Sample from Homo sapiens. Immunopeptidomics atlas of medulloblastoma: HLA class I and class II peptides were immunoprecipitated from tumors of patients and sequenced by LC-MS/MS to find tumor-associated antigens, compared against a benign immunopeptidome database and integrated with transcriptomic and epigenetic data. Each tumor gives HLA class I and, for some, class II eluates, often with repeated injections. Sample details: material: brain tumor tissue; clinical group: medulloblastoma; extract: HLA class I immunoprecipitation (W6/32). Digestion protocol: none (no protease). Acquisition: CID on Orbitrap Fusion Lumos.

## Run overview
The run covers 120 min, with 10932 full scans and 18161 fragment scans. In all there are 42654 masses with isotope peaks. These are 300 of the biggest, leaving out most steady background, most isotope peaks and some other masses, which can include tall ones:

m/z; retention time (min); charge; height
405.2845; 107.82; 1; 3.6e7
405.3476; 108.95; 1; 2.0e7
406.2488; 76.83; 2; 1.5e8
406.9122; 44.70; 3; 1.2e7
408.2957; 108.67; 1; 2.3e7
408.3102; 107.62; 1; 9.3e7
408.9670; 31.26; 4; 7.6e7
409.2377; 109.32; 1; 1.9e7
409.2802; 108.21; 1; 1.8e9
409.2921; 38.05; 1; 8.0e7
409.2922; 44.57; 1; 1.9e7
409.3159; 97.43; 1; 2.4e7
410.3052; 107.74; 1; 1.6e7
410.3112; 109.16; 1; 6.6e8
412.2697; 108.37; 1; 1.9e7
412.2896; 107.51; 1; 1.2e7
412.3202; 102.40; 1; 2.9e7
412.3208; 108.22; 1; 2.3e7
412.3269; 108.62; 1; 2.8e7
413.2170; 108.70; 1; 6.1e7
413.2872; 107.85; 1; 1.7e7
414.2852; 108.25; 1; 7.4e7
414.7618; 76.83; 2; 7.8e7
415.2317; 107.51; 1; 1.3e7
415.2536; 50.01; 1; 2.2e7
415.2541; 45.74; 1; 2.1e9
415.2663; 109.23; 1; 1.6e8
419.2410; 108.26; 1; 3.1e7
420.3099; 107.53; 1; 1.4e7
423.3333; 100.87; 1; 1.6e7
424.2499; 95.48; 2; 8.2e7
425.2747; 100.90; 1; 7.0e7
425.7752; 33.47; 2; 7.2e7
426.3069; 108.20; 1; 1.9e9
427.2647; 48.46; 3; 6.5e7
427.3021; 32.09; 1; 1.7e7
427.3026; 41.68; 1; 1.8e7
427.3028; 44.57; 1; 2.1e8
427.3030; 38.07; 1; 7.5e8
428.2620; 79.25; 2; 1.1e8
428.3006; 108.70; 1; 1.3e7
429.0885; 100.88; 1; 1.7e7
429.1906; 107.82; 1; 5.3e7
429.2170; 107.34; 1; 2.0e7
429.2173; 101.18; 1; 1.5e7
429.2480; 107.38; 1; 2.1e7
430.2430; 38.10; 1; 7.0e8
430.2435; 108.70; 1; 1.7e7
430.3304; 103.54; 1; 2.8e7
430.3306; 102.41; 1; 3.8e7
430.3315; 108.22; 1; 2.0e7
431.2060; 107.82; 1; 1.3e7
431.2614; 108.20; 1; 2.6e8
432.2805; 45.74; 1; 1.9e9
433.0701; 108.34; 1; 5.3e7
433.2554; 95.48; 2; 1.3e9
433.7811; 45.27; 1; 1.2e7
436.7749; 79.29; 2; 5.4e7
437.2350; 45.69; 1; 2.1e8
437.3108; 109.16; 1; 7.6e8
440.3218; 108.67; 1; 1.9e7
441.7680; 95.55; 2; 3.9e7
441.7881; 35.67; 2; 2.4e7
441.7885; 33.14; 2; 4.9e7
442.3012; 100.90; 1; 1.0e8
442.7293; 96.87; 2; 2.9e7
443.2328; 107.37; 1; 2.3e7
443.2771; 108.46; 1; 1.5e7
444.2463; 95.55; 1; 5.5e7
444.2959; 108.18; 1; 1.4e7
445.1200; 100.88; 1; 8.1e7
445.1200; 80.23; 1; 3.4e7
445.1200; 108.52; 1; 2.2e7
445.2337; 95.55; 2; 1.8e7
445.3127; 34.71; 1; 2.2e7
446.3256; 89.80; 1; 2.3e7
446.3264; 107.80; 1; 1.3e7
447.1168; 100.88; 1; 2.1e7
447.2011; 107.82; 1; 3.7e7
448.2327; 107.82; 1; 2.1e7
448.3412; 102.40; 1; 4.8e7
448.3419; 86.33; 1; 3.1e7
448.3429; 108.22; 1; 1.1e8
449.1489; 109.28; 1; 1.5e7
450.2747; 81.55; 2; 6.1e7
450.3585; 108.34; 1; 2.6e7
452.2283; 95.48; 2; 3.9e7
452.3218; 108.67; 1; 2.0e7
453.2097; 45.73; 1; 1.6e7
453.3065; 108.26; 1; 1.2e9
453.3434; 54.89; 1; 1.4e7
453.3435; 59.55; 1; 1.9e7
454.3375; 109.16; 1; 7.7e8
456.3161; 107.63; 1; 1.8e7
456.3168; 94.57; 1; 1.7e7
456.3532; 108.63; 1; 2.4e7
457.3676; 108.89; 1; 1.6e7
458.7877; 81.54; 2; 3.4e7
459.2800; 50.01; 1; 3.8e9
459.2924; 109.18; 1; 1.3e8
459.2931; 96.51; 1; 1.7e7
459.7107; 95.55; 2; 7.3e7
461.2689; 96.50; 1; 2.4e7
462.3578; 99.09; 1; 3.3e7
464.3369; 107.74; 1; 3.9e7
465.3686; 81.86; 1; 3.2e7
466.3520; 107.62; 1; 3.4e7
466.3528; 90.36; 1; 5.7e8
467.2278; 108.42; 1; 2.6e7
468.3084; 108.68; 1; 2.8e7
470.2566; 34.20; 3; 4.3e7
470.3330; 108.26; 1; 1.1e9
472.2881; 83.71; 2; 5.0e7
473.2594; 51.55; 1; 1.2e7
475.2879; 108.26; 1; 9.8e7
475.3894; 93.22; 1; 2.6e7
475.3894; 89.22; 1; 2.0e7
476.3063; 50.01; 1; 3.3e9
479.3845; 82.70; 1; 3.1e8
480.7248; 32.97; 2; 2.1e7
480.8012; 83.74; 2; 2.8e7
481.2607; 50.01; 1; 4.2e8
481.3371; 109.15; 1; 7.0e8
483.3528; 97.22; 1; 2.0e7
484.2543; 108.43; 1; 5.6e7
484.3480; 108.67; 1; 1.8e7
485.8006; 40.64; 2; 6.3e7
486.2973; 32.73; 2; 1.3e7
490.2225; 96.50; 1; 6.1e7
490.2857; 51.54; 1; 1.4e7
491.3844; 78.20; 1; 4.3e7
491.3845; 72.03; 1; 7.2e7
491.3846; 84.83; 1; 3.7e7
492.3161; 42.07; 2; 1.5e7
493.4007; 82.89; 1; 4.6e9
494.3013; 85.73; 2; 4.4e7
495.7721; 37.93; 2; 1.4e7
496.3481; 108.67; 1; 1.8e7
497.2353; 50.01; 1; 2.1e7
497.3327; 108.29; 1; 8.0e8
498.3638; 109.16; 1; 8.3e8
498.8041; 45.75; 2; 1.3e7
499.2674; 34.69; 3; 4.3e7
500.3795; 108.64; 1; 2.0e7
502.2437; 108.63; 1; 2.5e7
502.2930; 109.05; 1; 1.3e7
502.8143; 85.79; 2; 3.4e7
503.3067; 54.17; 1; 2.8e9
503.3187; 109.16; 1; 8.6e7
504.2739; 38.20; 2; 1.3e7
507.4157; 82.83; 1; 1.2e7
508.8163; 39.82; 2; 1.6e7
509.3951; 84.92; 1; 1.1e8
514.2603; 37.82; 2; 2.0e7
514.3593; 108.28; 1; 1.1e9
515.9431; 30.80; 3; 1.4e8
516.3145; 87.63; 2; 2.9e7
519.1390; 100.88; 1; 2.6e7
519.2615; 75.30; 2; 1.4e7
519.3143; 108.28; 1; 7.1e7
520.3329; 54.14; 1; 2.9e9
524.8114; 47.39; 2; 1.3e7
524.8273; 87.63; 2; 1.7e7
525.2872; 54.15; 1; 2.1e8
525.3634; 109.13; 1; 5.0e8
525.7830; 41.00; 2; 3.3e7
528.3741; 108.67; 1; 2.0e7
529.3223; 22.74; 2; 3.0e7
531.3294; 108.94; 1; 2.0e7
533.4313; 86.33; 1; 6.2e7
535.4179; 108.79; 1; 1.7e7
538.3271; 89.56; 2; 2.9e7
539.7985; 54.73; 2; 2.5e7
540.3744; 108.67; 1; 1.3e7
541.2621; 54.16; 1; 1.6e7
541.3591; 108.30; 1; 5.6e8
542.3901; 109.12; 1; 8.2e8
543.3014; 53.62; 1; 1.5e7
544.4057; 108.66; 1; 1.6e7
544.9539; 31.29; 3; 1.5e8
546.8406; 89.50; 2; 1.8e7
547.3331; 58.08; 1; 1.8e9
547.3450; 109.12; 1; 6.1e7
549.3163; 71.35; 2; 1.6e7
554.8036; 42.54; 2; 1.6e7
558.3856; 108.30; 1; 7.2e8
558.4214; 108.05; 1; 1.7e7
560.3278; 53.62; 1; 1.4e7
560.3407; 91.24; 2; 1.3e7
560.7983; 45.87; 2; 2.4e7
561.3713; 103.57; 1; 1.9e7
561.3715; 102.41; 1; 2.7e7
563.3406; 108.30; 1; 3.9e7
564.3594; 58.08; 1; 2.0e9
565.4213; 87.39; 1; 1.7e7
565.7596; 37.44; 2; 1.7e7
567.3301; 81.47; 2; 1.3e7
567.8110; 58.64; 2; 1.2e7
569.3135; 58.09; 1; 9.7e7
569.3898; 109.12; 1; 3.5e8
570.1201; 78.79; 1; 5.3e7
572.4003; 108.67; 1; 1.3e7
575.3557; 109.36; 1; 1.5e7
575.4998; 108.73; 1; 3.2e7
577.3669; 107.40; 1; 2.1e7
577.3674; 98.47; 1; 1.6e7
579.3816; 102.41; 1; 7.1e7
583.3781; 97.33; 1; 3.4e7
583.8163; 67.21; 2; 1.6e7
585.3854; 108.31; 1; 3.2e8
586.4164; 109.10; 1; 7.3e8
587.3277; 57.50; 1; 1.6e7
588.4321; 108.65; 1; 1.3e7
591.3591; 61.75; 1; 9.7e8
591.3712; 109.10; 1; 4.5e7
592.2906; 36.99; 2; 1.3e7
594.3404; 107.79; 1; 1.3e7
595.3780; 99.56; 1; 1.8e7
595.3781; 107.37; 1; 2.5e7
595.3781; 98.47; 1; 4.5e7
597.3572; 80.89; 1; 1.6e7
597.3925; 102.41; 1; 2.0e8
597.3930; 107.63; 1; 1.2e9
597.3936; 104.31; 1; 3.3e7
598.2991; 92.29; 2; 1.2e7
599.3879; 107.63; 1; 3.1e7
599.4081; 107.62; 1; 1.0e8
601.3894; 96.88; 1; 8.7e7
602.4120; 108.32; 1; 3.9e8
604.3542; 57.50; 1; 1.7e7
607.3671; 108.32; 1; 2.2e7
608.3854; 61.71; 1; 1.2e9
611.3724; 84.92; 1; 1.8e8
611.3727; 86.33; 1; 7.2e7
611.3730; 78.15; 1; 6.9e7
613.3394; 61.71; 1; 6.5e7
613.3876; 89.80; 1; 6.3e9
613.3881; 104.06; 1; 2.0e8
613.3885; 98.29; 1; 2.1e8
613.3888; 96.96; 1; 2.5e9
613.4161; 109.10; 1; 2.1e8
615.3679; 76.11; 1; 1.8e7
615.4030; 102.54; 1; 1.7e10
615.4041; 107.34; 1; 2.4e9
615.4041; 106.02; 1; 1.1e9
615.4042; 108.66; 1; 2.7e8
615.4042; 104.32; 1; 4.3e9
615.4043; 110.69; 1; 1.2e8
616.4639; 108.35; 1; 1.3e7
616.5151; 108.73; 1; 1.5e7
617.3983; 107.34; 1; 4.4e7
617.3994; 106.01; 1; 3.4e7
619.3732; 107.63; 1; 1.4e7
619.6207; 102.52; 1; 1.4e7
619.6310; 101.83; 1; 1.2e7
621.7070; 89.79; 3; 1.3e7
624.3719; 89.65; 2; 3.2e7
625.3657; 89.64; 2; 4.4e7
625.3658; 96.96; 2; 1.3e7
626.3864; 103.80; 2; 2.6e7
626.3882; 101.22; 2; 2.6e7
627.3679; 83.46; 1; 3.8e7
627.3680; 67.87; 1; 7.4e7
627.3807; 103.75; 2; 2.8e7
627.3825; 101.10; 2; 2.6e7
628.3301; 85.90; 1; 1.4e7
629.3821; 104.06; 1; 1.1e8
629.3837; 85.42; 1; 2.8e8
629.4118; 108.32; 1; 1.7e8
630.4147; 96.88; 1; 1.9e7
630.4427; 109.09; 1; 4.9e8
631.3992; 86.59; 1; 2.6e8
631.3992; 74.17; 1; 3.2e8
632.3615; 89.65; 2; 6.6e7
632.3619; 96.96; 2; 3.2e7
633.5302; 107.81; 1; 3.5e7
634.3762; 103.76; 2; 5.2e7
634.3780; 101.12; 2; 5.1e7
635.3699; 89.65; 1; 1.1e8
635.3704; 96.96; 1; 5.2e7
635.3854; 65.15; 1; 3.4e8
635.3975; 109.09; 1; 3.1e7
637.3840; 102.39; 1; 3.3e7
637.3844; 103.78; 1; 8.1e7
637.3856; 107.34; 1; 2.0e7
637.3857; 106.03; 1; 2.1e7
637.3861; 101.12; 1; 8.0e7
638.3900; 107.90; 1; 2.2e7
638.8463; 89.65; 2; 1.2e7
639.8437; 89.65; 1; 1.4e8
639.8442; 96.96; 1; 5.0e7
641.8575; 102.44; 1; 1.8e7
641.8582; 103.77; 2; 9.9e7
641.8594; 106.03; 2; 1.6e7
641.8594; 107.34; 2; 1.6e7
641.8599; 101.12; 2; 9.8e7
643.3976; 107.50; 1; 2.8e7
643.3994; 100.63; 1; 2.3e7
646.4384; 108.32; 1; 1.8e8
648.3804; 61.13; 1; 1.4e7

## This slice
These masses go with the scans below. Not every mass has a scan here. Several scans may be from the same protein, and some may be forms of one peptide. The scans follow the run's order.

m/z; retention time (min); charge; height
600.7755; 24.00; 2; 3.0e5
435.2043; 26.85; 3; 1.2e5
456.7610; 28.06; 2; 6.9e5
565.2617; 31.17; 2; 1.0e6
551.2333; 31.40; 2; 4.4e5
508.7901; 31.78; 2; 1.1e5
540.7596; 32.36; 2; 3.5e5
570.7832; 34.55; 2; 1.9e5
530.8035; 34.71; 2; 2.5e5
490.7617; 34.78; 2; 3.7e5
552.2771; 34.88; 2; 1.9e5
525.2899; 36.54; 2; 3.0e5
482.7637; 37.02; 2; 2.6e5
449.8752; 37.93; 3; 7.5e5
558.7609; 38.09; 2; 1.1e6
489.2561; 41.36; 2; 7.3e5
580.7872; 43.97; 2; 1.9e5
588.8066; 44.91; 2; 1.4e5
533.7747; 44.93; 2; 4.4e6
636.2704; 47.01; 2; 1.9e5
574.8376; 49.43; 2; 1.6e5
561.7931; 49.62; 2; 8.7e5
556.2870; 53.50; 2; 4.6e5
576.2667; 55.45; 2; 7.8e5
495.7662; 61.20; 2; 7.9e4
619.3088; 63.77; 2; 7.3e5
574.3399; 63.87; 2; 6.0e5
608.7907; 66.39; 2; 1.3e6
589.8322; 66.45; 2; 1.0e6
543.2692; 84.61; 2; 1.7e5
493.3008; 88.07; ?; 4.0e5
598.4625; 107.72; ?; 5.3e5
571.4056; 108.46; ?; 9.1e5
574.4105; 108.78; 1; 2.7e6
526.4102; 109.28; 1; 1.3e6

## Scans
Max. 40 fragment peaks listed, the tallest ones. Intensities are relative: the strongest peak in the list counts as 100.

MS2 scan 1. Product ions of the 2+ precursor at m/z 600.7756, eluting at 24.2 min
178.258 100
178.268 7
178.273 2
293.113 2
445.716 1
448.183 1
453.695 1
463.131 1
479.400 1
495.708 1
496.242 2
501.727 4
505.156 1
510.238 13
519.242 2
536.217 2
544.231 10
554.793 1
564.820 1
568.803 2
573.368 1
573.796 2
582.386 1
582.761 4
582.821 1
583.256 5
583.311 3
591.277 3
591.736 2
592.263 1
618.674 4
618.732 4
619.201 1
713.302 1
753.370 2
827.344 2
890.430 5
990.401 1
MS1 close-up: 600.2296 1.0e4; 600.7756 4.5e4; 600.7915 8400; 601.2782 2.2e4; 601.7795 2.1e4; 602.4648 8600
Ranking: {"LPYNHQHEY": "99%"}
Protein: Acyl-CoA 6-desaturase (FADS2, O95864)
Labelled peaks: {"293.113": "y2-H2O", "445.716": "b7^2", "448.183": "y3", "495.708": "y7^2", "501.727": "b8-NH3^2", "510.238": "b8^2", "544.231": "y8^2", "592.263": "precursor-NH3^2", "713.302": "y5", "753.370": "b6", "827.344": "y6", "890.430": "b7", "990.401": "y7"}

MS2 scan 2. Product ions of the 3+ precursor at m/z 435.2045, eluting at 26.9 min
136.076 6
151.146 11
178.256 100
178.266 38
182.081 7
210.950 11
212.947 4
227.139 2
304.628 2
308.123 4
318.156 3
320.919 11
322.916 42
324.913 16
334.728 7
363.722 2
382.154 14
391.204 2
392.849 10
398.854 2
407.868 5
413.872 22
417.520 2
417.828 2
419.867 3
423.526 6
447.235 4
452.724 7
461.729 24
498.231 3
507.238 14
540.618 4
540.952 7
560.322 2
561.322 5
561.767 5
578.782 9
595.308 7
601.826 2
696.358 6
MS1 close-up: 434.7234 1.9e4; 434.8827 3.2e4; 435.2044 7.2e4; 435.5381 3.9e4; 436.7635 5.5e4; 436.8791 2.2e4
Ranking: {"M[Oxidation]PHPETGKDLY": "99%"}
Protein: Bifunctional 3'-phosphoadenosine 5'-phosphosulfate synthase 1 (PAPSS1, O43252)
Labelled peaks: {"136.076": "imm. Y", "182.081": "y1", "304.628": "b5^2", "318.156": "b3-CH4SO", "382.154": "b3", "413.872": "precursor-CH4SO^3", "452.724": "y8-H2O^2", "461.729": "y8^2", "561.767": "b10^2", "578.782": "y10^2", "595.308": "y5", "696.358": "y6"}

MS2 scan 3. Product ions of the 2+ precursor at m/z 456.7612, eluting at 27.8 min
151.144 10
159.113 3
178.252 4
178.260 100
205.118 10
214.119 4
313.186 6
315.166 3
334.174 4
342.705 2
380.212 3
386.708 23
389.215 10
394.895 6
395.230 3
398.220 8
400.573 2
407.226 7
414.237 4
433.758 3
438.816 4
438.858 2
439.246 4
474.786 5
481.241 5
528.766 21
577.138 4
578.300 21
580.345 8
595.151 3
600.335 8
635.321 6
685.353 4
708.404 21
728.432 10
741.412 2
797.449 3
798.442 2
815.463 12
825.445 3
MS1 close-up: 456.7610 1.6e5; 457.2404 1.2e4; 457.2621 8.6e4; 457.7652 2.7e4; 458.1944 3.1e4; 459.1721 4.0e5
Ranking: {"PSKGPLQSV": "99%"}
Protein: Small ribosomal subunit protein uS9 (RPS16, P62249)
Labelled peaks: {"205.118": "y2", "313.186": "b3", "315.166": "y3-H2O", "389.215": "b8-H2O^2", "398.220": "b8^2", "580.345": "b6", "600.335": "y6", "708.404": "b7", "728.432": "y7", "797.449": "y8-H2O", "798.442": "y8-NH3", "815.463": "y8"}

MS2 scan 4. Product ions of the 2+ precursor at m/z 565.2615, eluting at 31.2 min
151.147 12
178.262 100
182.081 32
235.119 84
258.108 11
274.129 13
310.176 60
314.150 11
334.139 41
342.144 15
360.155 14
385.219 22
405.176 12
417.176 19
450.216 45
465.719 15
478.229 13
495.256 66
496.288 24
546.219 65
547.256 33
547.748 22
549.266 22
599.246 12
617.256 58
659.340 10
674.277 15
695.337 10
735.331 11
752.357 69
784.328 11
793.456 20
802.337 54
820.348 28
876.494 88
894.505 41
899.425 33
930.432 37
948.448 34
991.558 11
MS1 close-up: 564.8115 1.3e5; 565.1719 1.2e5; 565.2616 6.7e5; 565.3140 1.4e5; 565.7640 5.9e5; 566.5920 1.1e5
Ranking: {"ETFGEAGQKY": "99%"}
Protein: Mediator of RNA polymerase II transcription subunit 13 (MED13, Q9UHV7)
Labelled peaks: {"182.081": "y1", "258.108": "int(GEA)", "310.176": "y2", "334.139": "int(FGE)", "360.155": "b3-H2O", "385.219": "int(AGQK)", "405.176": "int(FGEA)", "417.176": "b4-H2O", "450.216": "y8^2", "465.719": "b9-H2O^2", "478.229": "y4-NH3", "495.256": "y4", "546.219": "b5-H2O", "549.266": "y5-NH3", "617.256": "b6-H2O", "674.277": "b7-H2O", "695.337": "y6", "735.331": "y7-NH3", "752.357": "y7", "802.337": "b8-H2O", "820.348": "b8", "899.425": "y8", "930.432": "b9-H2O", "948.448": "b9"}

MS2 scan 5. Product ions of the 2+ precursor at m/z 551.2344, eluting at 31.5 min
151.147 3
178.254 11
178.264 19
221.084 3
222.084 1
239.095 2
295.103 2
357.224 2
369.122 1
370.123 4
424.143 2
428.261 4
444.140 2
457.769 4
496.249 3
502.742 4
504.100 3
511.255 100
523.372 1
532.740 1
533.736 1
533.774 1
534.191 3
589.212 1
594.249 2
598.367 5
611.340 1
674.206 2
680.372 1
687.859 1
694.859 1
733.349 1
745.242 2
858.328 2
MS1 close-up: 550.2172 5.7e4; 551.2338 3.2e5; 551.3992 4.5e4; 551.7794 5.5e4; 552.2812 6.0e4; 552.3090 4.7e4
Ranking: unassigned

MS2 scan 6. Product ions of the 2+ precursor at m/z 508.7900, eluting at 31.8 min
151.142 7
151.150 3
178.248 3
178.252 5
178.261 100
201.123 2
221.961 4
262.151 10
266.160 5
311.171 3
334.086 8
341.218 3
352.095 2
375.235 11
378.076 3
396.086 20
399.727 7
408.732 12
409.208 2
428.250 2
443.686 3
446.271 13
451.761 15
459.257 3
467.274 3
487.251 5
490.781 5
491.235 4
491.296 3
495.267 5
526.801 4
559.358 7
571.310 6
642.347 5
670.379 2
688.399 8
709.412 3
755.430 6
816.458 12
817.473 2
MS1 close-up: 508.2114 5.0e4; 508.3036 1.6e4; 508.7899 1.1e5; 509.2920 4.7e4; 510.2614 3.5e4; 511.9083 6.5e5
Ranking: {"VTQELAISR": "99%"}
Protein: Gamma-aminobutyric acid receptor subunit delta (GABRD, O14764)
Labelled peaks: {"201.123": "b2", "262.151": "y2", "311.171": "b3-H2O", "375.235": "y3", "399.727": "y7-H2O^2", "408.732": "y7^2", "446.271": "y4", "459.257": "y8^2", "559.358": "y5", "571.310": "b5", "642.347": "b6", "688.399": "y6", "755.430": "b7", "816.458": "y7"}

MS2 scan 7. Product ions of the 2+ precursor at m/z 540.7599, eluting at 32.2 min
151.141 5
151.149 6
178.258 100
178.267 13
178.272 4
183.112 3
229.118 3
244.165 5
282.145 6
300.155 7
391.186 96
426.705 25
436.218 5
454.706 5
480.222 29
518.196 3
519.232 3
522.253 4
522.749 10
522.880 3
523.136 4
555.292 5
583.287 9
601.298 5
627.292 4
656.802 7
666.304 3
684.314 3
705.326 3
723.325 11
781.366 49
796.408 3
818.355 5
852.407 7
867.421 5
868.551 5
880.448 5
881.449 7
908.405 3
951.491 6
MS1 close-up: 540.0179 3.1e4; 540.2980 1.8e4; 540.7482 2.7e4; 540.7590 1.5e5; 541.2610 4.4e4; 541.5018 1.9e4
Ranking: {"EVAPGFGRTM[Oxidation]": "99%"}
Protein: Brain-enriched guanylate kinase-associated protein (BEGAIN, Q9BUH8)
Labelled peaks: {"229.118": "b2", "282.145": "b3-H2O", "300.155": "b3", "391.186": "y7^2", "426.705": "y8^2", "436.218": "b5-H2O", "480.222": "y4", "583.287": "b6-H2O", "601.298": "b6", "627.292": "y5", "666.304": "y6-H2O", "684.314": "y6", "781.366": "y7", "796.408": "b8-H2O", "852.407": "y8"}

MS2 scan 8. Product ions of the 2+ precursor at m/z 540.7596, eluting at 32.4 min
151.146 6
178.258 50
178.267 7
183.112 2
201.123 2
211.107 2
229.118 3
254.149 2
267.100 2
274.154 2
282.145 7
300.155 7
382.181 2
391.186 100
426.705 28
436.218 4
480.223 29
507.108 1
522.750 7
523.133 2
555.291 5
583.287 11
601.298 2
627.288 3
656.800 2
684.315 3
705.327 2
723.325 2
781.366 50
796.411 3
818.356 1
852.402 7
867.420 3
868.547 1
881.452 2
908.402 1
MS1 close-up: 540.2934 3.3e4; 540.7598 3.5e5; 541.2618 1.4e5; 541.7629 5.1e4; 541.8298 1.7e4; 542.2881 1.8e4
Same precursor as scan 7 and at about the same time. The peaks in common include scan 7's b6, y4, y5, y6, y7, y7^2, y8 and y8^2.
Ranking: {"EVAPGFGRTM[Oxidation]": "99%"}
Protein: Brain-enriched guanylate kinase-associated protein (BEGAIN, Q9BUH8)
Labelled peaks: {"201.123": "a2", "211.107": "b2-H2O", "229.118": "b2", "267.100": "y2", "282.145": "b3-H2O", "300.155": "b3", "382.181": "y7-H2O^2", "391.186": "y7^2", "426.705": "y8^2", "436.218": "b5-H2O", "480.223": "y4", "583.287": "b6-H2O", "601.298": "b6", "627.288": "y5", "684.315": "y6", "781.366": "y7", "796.411": "b8-H2O", "852.402": "y8"}

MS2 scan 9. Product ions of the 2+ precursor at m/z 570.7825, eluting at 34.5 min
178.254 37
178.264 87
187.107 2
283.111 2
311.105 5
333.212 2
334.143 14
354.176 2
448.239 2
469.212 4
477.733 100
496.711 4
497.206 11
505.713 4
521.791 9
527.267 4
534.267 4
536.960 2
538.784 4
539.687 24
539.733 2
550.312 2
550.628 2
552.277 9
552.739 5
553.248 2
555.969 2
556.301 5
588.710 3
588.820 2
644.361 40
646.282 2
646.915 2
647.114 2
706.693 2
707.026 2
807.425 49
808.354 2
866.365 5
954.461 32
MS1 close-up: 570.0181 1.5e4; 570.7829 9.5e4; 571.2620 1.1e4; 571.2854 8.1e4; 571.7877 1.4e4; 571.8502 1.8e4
Ranking: {"SVM[Oxidation]YPVDSVK": "99%"}
Protein: Mitoferrin-1 (SLC25A37, Q9NYZ2)
Labelled peaks: {"187.107": "b2", "283.111": "int(M[Oxidation]Y-CO)", "311.105": "int(M[Oxidation]Y)", "333.212": "y3", "334.143": "b3", "448.239": "y4", "469.212": "a4", "477.733": "y8^2", "497.206": "b4", "527.267": "y9^2", "538.784": "precursor-CH4SO^2", "644.361": "y6", "807.425": "y7", "808.354": "b7", "954.461": "y8"}

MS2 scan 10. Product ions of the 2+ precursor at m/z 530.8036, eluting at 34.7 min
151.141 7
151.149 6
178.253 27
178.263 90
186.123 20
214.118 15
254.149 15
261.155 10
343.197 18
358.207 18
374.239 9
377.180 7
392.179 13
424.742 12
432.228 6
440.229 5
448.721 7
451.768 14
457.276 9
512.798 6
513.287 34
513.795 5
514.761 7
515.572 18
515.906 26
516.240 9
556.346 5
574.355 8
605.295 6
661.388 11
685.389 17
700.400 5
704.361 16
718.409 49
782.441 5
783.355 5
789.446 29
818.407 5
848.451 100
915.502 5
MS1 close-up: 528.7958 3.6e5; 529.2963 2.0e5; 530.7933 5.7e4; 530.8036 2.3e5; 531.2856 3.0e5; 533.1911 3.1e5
Ranking: {"ASIAGSSIINK": "99%"}
Protein: Diacylglycerol kinase eta (DGKH, Q86XP1)
Labelled peaks: {"254.149": "b3-H2O", "261.155": "y2", "343.197": "b4", "374.239": "y3", "451.768": "y9^2", "556.346": "y5-H2O", "574.355": "y5", "661.388": "y6", "700.400": "y7-H2O", "718.409": "y7", "782.441": "b9-H2O", "789.446": "y8"}
Probably mixed in: NVYEVVNPK (2+), giving b2 214.118, y3 358.207, b3 377.180, y4 457.276, b5 605.295, y6 685.389, b6 704.361, b7 818.407, y7 848.451

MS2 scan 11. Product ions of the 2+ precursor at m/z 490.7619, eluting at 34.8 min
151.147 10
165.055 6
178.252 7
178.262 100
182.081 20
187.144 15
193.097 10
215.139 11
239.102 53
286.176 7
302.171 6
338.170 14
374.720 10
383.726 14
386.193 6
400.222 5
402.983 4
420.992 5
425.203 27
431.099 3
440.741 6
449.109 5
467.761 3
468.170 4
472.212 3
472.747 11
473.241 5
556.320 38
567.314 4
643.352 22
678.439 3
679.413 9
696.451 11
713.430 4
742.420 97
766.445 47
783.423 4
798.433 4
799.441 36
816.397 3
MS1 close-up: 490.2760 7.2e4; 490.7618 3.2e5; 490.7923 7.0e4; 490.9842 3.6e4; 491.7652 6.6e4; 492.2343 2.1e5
Ranking: {"SRVNVSVGY": "99%"}
Protein: BBSome complex member BBS5 (BBS5, Q8N3I7)
Labelled peaks: {"182.081": "y1", "239.102": "y2", "286.176": "int(VSV)", "338.170": "y3", "400.222": "b8^2", "425.203": "y4", "556.320": "b5", "643.352": "b6", "742.420": "b7", "799.441": "b8"}

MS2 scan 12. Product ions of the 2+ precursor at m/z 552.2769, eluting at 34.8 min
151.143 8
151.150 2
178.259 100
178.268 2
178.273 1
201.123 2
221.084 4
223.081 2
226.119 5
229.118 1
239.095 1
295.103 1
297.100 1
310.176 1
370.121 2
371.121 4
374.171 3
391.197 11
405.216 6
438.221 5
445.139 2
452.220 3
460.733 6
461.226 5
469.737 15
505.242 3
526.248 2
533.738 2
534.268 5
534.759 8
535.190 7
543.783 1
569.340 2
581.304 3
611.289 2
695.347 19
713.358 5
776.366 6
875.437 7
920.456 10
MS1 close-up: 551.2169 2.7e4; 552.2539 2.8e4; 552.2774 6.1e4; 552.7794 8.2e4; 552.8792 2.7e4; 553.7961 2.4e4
Ranking: {"EVVDRNPQF": "99%"}
Protein: Transportin-3 (TNPO3, Q9Y5L0)
Labelled peaks: {"201.123": "a2", "229.118": "b2", "310.176": "b3-H2O", "374.171": "y3-NH3", "391.197": "y3", "438.221": "y7^2", "460.733": "b8-H2O^2", "461.226": "b8-NH3^2", "469.737": "b8^2", "505.242": "y4", "581.304": "b5-H2O", "695.347": "b6-H2O", "713.358": "b6", "776.366": "y6", "875.437": "y7", "920.456": "b8-H2O"}

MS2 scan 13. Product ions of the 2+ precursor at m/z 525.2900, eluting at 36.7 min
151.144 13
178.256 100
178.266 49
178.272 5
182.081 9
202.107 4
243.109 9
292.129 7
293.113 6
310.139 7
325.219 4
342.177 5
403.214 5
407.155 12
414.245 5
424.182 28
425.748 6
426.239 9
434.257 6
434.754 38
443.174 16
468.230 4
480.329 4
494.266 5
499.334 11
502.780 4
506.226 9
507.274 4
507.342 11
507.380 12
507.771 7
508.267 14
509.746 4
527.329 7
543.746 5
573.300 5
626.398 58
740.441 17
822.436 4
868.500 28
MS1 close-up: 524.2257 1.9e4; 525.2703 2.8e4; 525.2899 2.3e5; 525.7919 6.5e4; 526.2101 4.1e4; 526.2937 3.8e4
Ranking: {"ARVSIVNQY": "99%"}
Protein: RNA exonuclease 4 (REXO4, Q9GZR2)
Labelled peaks: {"182.081": "y1", "243.109": "int(NQ)", "292.129": "y2-H2O", "293.113": "y2-NH3", "310.139": "y2", "342.177": "int(VNQ)", "407.155": "y3-NH3", "414.245": "b4", "424.182": "y3", "425.748": "b8-H2O^2", "426.239": "b8-NH3^2", "434.754": "b8^2", "499.334": "a5", "506.226": "y4-NH3", "527.329": "b5", "626.398": "b6", "740.441": "b7", "822.436": "y7", "868.500": "b8"}

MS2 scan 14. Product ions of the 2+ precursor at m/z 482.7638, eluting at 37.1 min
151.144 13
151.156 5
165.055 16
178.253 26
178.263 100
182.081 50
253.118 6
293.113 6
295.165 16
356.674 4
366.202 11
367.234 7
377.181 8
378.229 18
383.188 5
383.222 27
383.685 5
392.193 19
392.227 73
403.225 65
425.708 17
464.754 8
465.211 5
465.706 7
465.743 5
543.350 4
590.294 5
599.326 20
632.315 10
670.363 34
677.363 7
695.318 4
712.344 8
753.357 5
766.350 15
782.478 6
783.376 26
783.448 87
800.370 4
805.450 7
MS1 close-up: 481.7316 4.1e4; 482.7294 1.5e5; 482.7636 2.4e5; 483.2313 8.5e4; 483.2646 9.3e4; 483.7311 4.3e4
Ranking: {"GRNASIALY": "85%", "something unlisted": "15%"}
Protein: Apolipoprotein L domain-containing protein 1 (APOLD1, Q96LR9)
Labelled peaks: {"182.081": "y1", "295.165": "y2", "366.202": "y3", "383.222": "b8-H2O^2", "392.227": "b8^2", "599.326": "b6", "670.363": "b7", "783.448": "b8"}
Probably mixed in: NPYSHLAY (2+), giving y2 253.118, y5 590.294, b6 712.344, y6 753.357, b7 783.376

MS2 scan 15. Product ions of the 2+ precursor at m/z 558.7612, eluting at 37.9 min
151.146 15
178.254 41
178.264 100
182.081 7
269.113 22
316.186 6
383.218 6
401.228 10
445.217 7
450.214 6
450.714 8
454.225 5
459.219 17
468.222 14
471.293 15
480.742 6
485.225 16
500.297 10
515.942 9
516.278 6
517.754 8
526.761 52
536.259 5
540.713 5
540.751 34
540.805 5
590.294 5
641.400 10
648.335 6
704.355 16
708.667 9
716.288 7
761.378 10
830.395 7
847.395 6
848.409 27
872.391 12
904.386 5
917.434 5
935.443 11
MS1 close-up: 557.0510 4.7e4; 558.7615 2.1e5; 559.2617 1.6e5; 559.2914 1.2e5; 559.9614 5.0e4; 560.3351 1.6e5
Ranking: {"FPRVGM[Oxidation]GSSY": "99%"}
Protein: Alpha-ketoglutarate-dependent dioxygenase FTO (FTO, Q9C0B1)
Labelled peaks: {"182.081": "y1", "269.113": "y2", "383.218": "b3-H2O", "401.228": "b3", "459.219": "b9-H2O^2", "468.222": "b9^2", "485.225": "y9^2", "500.297": "b4", "526.761": "precursor-CH4SO^2", "704.355": "b6", "716.288": "y7", "761.378": "b7", "830.395": "b8-H2O", "848.409": "b8", "872.391": "y8", "917.434": "b9-H2O", "935.443": "b9"}

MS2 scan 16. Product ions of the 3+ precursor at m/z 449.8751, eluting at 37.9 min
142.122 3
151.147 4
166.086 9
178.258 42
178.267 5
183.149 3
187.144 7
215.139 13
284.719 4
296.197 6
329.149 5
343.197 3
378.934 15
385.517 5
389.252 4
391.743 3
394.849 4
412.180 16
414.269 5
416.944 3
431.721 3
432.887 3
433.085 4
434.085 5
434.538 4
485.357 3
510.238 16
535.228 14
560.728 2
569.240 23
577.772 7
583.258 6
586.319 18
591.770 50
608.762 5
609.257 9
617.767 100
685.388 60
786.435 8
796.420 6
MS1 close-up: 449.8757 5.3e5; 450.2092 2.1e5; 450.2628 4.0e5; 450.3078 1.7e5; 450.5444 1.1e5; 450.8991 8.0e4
Compared with scan 1, the neutral mass is about 147.07 Da heavier. Shared peaks include that scan's b8^2. Moved by the same mass, divided by the ion's charge: scan 1's y7^2 to 569.240 (y8^2 here), y8^2 to 617.767 (y9^2 here).
Ranking: {"LPYNHQHEYF": "90%"}
Protein: Acyl-CoA 6-desaturase (FADS2, O95864)
Labelled peaks: {"166.086": "y1", "183.149": "a2", "329.149": "y2", "412.180": "y9^3", "510.238": "b8^2", "560.728": "y8-NH3^2", "569.240": "y8^2", "583.258": "b9-NH3^2", "591.770": "b9^2", "608.762": "y9-H2O^2", "609.257": "y9-NH3^2", "617.767": "y9^2"}
Probably mixed in: ITVGDIGPK (2+), giving b2 215.139, y4 414.269, y6 586.319, y7 685.388, y8 786.435

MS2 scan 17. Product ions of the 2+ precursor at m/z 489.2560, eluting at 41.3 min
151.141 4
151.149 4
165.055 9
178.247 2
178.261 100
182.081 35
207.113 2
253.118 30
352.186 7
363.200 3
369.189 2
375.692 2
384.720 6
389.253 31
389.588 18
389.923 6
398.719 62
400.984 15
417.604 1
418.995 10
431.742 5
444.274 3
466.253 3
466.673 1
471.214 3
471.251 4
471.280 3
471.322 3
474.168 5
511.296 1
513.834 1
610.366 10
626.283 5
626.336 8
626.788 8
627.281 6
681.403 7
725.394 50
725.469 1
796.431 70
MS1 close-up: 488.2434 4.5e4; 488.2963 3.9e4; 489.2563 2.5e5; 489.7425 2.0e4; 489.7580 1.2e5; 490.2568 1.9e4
Ranking: {"DPRSGLVAY": "99%"}
Protein: Mitogen-activated protein kinase-binding protein 1 (MAPKBP1, O60336)
Labelled peaks: {"182.081": "y1", "253.118": "y2", "352.186": "y3", "363.200": "b7^2", "369.189": "b3", "398.719": "b8^2", "431.742": "y8^2", "511.296": "int(PRSGL)", "610.366": "int(PRSGLV)", "725.394": "b7", "796.431": "b8"}

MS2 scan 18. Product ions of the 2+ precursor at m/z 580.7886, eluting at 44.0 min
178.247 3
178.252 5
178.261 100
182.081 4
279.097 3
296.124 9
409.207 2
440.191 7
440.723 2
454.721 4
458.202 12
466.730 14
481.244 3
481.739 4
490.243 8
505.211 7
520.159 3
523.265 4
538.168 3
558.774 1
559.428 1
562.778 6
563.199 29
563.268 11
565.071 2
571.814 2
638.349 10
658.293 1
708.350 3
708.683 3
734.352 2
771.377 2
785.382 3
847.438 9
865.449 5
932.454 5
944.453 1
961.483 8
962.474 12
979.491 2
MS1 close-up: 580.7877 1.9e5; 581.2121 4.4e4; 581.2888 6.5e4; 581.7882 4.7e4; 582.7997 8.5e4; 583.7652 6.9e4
Ranking: {"EVFM[Oxidation]KTLNY": "99%"}
Protein: DNA-directed RNA polymerase II subunit RPB4 (POLR2D, O15514)
Labelled peaks: {"182.081": "y1", "279.097": "y2-NH3", "296.124": "y2", "409.207": "y3", "466.730": "y7^2", "481.244": "b8-H2O^2", "481.739": "b8-NH3^2", "505.211": "b4-H2O", "638.349": "y5", "734.352": "b6-H2O", "785.382": "y6", "847.438": "b7-H2O", "865.449": "b7", "932.454": "y7", "961.483": "b8-H2O", "979.491": "b8"}

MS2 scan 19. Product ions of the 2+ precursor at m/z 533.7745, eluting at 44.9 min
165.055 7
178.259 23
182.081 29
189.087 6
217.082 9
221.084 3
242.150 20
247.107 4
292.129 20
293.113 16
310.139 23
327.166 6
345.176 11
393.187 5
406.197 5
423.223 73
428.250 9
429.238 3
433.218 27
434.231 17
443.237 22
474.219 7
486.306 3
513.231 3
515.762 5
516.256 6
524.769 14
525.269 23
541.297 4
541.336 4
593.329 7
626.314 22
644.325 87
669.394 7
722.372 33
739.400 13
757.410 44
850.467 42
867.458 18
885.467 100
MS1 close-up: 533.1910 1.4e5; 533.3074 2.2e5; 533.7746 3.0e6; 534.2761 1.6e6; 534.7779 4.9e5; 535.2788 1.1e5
Ranking: {"DTKEGILQY": "99%"}
Protein: Amyloid-beta precursor protein (APP, P05067)
Labelled peaks: {"182.081": "y1", "189.087": "a2", "217.082": "b2", "242.150": "int(LQ)", "292.129": "y2-H2O", "293.113": "y2-NH3", "310.139": "y2", "327.166": "b3-H2O", "345.176": "b3", "406.197": "y3-NH3", "423.223": "y3", "428.250": "int(KEGI)", "434.231": "b8-H2O^2", "443.237": "b8^2", "474.219": "b4", "513.231": "b5-H2O", "524.769": "precursor-H2O^2", "593.329": "y5", "626.314": "b6-H2O", "644.325": "b6", "722.372": "y6", "739.400": "b7-H2O", "757.410": "b7", "850.467": "y7", "867.458": "b8-H2O", "885.467": "b8"}

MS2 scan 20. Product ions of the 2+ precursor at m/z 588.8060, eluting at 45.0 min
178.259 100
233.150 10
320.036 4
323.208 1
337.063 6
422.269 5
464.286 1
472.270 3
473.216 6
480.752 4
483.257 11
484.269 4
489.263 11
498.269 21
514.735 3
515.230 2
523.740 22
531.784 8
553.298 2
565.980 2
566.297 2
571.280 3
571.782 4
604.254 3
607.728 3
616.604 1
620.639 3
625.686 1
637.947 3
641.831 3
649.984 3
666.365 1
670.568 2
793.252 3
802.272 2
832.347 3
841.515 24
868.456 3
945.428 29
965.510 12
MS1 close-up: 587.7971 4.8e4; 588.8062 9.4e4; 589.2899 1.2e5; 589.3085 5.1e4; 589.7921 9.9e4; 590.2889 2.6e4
Ranking: {"NPPKFPQSVY": "90%"}
Protein: Cadherin-11 (CDH11, P55287)
Labelled peaks: {"323.208": "int(PPK)", "483.257": "y8^2", "489.263": "b9-H2O^2", "498.269": "b9^2", "531.784": "y9^2", "868.456": "y7", "965.510": "y8"}

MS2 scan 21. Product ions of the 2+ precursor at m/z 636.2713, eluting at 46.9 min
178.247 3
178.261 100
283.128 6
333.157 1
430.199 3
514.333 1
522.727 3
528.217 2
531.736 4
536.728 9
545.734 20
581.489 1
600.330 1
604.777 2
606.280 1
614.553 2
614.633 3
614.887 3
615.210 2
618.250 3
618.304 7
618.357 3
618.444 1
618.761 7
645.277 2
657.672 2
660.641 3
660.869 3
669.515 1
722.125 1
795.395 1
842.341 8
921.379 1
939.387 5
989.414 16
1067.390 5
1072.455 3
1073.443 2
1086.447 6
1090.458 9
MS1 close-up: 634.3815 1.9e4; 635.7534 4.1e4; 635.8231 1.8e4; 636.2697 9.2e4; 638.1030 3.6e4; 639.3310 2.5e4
Ranking: {"NAFEHGGEFTY": "99%"}
Protein: Dual specificity protein phosphatase 7 (DUSP7, Q16829)
Labelled peaks: {"283.128": "y2", "333.157": "b3", "430.199": "y3", "536.728": "b10-H2O^2", "545.734": "b10^2", "842.341": "b8", "921.379": "y8-H2O", "939.387": "y8", "989.414": "b9", "1072.455": "b10-H2O", "1073.443": "b10-NH3", "1086.447": "y9", "1090.458": "b10"}

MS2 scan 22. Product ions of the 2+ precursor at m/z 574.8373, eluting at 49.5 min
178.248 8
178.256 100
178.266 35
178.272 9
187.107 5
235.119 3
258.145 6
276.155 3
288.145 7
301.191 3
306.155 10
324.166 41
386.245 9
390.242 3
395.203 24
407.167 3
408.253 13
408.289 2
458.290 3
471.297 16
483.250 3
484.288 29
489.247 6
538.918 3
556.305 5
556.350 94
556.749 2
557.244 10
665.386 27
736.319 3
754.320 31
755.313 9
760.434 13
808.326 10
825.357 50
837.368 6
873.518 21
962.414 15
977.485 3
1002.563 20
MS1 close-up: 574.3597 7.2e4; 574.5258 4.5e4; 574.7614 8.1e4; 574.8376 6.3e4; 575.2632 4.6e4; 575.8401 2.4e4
Ranking: {"RIVDYLLEK": "80%", "something unlisted": "20%"}
Protein: Unconventional myosin-X (MYO10, Q9HD67), if the peptide is right
Labelled peaks: {"258.145": "y2-H2O", "276.155": "y2", "484.288": "b4", "665.386": "y5", "760.434": "b6", "873.518": "b7", "1002.563": "b8"}

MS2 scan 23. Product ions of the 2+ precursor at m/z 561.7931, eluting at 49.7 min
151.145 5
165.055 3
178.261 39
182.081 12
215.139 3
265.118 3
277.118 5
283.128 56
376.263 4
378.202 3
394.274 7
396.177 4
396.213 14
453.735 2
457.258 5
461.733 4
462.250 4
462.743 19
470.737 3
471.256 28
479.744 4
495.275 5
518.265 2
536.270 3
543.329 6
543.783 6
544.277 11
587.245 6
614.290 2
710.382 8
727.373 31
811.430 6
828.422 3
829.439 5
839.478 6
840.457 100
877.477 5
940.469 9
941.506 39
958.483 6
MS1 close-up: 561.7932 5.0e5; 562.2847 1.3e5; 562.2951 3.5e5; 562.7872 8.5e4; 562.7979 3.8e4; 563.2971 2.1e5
Ranking: {"DVRENIITY": "99%"}
Protein: Cadherin-11 (CDH11, P55287) (or a close relative)
Labelled peaks: {"182.081": "y1", "215.139": "int(IT)", "265.118": "y2-H2O", "283.128": "y2", "378.202": "y3-H2O", "396.213": "y3", "462.250": "b8-H2O^2", "462.743": "b8-NH3^2", "471.256": "b8^2", "495.275": "y8-H2O^2", "614.290": "b5", "727.373": "b6", "840.457": "b7", "941.506": "b8"}

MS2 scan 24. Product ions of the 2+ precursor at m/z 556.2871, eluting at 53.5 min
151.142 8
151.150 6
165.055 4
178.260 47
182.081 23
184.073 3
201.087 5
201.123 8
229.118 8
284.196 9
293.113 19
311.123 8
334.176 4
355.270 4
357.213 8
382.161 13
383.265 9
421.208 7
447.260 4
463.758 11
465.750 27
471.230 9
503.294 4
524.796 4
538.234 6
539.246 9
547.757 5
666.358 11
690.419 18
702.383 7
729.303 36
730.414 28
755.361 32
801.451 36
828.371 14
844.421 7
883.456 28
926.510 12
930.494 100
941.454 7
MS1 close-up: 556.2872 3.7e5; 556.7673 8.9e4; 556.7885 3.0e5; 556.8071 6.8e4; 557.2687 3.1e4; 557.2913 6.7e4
Ranking: {"DIKPYIAEY": "99%"}
Protein: tRNA (adenine(37)-N6)-methyltransferase (TRMO, Q9BU70)
Labelled peaks: {"182.081": "y1", "201.087": "int(AE)", "201.123": "a2", "229.118": "b2", "293.113": "y2-H2O", "311.123": "y2", "357.213": "b3", "382.161": "y3", "465.750": "b8^2", "730.414": "b6", "755.361": "y6", "801.451": "b7", "883.456": "y7", "930.494": "b8"}

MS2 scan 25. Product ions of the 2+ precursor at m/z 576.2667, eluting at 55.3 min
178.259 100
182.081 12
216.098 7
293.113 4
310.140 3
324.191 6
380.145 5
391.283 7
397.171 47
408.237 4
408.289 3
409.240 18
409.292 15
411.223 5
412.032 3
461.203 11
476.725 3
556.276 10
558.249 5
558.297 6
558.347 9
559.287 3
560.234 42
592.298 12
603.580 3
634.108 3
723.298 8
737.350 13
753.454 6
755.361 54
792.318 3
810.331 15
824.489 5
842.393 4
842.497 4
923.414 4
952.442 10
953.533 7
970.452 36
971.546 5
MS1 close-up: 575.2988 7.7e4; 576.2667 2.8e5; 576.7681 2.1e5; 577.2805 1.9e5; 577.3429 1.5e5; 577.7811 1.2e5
Ranking: {"EVISYYSQY": "99%"}
Protein: Protein limb expression 1 homolog (LIX1, Q8N485)
Labelled peaks: {"182.081": "y1", "216.098": "int(SQ)", "293.113": "y2-NH3", "310.140": "y2", "324.191": "b3-H2O", "380.145": "y3-NH3", "397.171": "y3", "411.223": "b4-H2O", "560.234": "y4", "592.298": "b5", "723.298": "y5", "737.350": "b6-H2O", "755.361": "b6", "792.318": "y6-H2O", "810.331": "y6", "842.393": "b7", "923.414": "y7", "952.442": "b8-H2O", "970.452": "b8"}

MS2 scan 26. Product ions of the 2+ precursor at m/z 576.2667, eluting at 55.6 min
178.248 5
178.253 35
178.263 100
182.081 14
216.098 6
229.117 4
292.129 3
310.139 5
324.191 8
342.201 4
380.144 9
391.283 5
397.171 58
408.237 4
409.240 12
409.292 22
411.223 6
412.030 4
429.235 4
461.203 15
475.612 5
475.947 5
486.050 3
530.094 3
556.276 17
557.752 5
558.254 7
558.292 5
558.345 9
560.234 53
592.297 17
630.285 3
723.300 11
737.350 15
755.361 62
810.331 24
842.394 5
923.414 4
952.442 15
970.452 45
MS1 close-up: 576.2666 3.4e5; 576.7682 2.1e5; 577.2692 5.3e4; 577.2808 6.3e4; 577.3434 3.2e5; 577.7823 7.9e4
The same precursor as scan 25 and at about the same time. Shared peaks include scan 25's b8, y1, y2, y3, y4, y5, y6 and y7.
Ranking: {"EVISYYSQY": "99%"}
Protein: Protein limb expression 1 homolog (LIX1, Q8N485)
Labelled peaks: {"182.081": "y1", "216.098": "int(SQ)", "229.117": "b2", "292.129": "y2-H2O", "310.139": "y2", "324.191": "b3-H2O", "342.201": "b3", "380.144": "y3-NH3", "397.171": "y3", "411.223": "b4-H2O", "429.235": "b4", "560.234": "y4", "592.297": "b5", "723.300": "y5", "737.350": "b6-H2O", "755.361": "b6", "810.331": "y6", "842.394": "b7", "923.414": "y7", "952.442": "b8-H2O", "970.452": "b8"}

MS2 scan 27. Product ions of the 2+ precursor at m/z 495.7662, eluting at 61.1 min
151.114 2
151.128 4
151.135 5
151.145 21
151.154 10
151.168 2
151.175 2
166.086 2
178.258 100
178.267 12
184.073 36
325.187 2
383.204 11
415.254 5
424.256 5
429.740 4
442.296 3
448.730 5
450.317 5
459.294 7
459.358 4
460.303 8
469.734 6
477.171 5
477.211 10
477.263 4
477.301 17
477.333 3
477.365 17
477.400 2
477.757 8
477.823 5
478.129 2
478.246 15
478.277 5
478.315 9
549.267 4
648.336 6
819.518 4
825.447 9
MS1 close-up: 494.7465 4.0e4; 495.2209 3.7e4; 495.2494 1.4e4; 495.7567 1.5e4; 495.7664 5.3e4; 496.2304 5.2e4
Ranking: {"NPIVSVNTF": "90%"}
Protein: WD repeat and FYVE domain-containing protein 3 (WDFY3, Q8IZQ1)
Labelled peaks: {"166.086": "y1", "325.187": "b3", "424.256": "b4", "549.267": "y5-H2O", "648.336": "y6-H2O", "825.447": "b8"}

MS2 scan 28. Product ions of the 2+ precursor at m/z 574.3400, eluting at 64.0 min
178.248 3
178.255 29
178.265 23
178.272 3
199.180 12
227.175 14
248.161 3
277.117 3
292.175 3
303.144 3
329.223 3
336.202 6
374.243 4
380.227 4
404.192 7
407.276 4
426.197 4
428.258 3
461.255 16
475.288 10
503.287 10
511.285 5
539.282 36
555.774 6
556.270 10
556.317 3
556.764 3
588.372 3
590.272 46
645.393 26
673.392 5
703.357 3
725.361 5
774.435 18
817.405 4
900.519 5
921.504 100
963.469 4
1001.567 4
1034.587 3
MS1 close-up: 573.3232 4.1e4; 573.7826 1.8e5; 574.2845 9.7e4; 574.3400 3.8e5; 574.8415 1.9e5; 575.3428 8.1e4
Ranking: {"ILFEGLNITK": "99%"}
Protein: Serine protease inhibitor Kazal-type 8 (SPINK8, P0C7L1)
Labelled peaks: {"199.180": "a2", "227.175": "b2", "248.161": "y2", "277.117": "int(FE)", "374.243": "b3", "461.255": "y8^2", "475.288": "y4", "503.287": "b4", "588.372": "y5", "645.393": "y6", "673.392": "b6", "774.435": "y7", "900.519": "b8", "921.504": "y8", "1001.567": "b9", "1034.587": "y9"}
Probably mixed in: ETVNIWTHF (2+), giving y2 303.144, y3 404.192, y4 590.272, y5 703.357, y6 817.405

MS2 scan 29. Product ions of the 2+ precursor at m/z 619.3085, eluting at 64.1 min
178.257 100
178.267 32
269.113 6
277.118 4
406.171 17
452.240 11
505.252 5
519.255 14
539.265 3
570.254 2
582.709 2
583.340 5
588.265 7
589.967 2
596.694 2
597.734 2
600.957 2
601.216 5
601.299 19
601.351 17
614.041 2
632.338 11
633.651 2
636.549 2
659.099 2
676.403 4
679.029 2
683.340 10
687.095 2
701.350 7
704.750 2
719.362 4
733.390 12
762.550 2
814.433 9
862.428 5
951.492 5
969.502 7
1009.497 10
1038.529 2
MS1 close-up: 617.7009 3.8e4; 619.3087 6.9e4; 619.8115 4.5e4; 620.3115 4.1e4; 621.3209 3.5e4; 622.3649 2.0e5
Ranking: {"EVFETIIHSY": "99%"}
Protein: RAS protein activator like-3 (RASAL3, Q86YV0)
Labelled peaks: {"269.113": "y2", "406.171": "y3", "505.252": "y8^2", "519.255": "y4", "588.265": "b5-H2O", "632.338": "y5", "701.350": "b6-H2O", "719.362": "b6", "733.390": "y6", "814.433": "b7-H2O", "862.428": "y7", "951.492": "b8-H2O", "969.502": "b8", "1009.497": "y8", "1038.529": "b9-H2O"}

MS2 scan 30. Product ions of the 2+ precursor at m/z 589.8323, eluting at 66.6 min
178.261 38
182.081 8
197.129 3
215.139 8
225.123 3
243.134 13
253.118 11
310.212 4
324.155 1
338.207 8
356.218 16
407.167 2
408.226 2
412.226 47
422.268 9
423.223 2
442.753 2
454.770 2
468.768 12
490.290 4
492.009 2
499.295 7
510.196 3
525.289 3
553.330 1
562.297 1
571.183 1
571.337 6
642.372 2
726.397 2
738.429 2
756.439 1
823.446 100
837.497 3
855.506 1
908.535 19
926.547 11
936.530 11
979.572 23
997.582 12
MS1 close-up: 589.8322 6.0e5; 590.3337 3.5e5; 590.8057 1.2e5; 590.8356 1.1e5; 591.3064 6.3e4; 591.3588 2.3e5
Ranking: {"EIIPFRVAAY": "99%"}
Protein: Bifunctional 3'-phosphoadenosine 5'-phosphosulfate synthase 2 (PAPSS2, O95340)
Labelled peaks: {"182.081": "y1", "215.139": "a2", "225.123": "b2-H2O", "243.134": "b2", "253.118": "y2", "324.155": "y3", "338.207": "b3-H2O", "356.218": "b3", "412.226": "y7^2", "423.223": "y4", "454.770": "b8-H2O^2", "468.768": "y8^2", "490.290": "b9-H2O^2", "499.295": "b9^2", "562.297": "y5-NH3", "571.337": "int(PFRVA)", "642.372": "int(PFRVAA)", "726.397": "y6", "738.429": "b6-H2O", "756.439": "b6", "823.446": "y7", "837.497": "b7-H2O", "855.506": "b7", "908.535": "b8-H2O", "926.547": "b8", "936.530": "y8", "979.572": "b9-H2O", "997.582": "b9"}

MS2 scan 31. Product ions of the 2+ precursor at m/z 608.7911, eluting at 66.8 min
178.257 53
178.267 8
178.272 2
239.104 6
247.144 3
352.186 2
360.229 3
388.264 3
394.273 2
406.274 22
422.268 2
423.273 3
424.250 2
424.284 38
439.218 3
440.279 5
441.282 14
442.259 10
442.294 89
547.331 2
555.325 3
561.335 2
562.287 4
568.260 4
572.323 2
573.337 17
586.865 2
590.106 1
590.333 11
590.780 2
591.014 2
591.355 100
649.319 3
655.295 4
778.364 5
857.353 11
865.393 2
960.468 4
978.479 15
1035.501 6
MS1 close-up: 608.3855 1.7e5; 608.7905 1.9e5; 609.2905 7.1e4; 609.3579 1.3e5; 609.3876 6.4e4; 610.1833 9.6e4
Ranking: {"FVIDSSESIGY": "99%"}
Protein: Collagen alpha-2(VI) chain (COL6A2, P12110)
Labelled peaks: {"239.104": "y2", "247.144": "b2", "352.186": "y3", "360.229": "b3", "439.218": "y4", "562.287": "b5", "568.260": "y5", "649.319": "b6", "655.295": "y6", "778.364": "b7", "857.353": "y8", "865.393": "b8", "960.468": "b9-H2O", "978.479": "b9", "1035.501": "b10"}

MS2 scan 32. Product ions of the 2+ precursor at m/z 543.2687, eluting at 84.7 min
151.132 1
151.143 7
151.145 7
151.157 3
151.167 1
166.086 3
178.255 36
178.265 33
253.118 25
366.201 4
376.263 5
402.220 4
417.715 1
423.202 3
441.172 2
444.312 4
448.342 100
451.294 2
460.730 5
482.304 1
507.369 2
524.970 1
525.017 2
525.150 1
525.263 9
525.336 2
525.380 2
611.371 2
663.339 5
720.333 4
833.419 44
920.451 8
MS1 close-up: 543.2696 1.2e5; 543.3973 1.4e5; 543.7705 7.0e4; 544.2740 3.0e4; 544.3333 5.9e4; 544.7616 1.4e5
Ranking: {"QFFPEAISF": "99%"}
Protein: Dual specificity protein phosphatase 7 (DUSP7, Q16829) (or a close relative)
Labelled peaks: {"166.086": "y1", "253.118": "y2", "366.201": "y3", "423.202": "b3", "663.339": "y6", "720.333": "b6", "833.419": "b7", "920.451": "b8"}

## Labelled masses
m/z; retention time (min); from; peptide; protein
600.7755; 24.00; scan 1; LPYNHQHEY; FADS2
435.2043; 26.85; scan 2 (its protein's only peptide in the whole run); M[Oxidation]PHPETGKDLY; PAPSS1 (rests on one peptide)
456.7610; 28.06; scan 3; PSKGPLQSV; RPS16
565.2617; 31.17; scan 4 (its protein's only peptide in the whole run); ETFGEAGQKY; MED13 (rests on one peptide)
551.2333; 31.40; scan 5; unlabelled; -
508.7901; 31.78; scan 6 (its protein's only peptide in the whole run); VTQELAISR; GABRD (rests on one peptide)
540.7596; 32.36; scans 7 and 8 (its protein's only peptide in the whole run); EVAPGFGRTM[Oxidation]; BEGAIN (rests on one peptide)
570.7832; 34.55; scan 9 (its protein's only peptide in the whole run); SVM[Oxidation]YPVDSVK; SLC25A37 (rests on one peptide)
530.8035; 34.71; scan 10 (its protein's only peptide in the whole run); ASIAGSSIINK; DGKH (rests on one peptide)
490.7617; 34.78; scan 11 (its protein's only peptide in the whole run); SRVNVSVGY; BBS5 (rests on one peptide)
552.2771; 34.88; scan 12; EVVDRNPQF; TNPO3
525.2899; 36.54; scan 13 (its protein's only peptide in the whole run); ARVSIVNQY; REXO4 (rests on one peptide)
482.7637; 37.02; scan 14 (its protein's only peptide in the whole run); GRNASIALY; APOLD1 (rests on one peptide)
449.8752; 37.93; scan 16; LPYNHQHEYF; FADS2
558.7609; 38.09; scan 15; FPRVGM[Oxidation]GSSY; FTO
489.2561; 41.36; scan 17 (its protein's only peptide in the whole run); DPRSGLVAY; MAPKBP1 (rests on one peptide)
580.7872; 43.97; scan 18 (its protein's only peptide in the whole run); EVFM[Oxidation]KTLNY; POLR2D (rests on one peptide)
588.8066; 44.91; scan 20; NPPKFPQSVY; CDH11
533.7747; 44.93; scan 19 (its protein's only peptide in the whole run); DTKEGILQY; APP (rests on one peptide)
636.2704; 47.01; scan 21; NAFEHGGEFTY; DUSP7
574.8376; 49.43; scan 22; RIVDYLLEK (uncertain); MYO10, if the peptide is right
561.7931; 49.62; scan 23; DVRENIITY; CDH11 (or a close relative)
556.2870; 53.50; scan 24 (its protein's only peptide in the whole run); DIKPYIAEY; TRMO (rests on one peptide)
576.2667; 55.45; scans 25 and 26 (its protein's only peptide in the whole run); EVISYYSQY; LIX1 (rests on one peptide)
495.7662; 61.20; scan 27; NPIVSVNTF; WDFY3
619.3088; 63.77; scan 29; EVFETIIHSY; RASAL3
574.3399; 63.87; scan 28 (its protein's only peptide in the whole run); ILFEGLNITK; SPINK8 (rests on one peptide)
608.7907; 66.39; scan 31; FVIDSSESIGY; COL6A2
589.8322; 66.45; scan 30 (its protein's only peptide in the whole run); EIIPFRVAAY; PAPSS2 (rests on one peptide)
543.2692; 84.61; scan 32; QFFPEAISF; DUSP7 (or a close relative)
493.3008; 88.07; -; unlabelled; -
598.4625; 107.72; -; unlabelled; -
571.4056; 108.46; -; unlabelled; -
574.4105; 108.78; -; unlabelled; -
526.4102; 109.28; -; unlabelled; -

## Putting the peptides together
- Scans 1 and 16: 2 peptides of Acyl-CoA 6-desaturase (FADS2, O95864). These scans cover residues 257-266 of its 444 residues.
- Scans 20 and 23: 2 peptides of Cadherin-11 (CDH11, P55287). These scans cover residues 264-273 and 655-663 of its 796 residues. 1 of the peptides could also come from a close relative.
- Scans 21 and 32: 2 peptides of Dual specificity protein phosphatase 7 (DUSP7, Q16829). These scans cover residues 283-293 and 308-316 of its 419 residues. 1 of the peptides could also come from a close relative.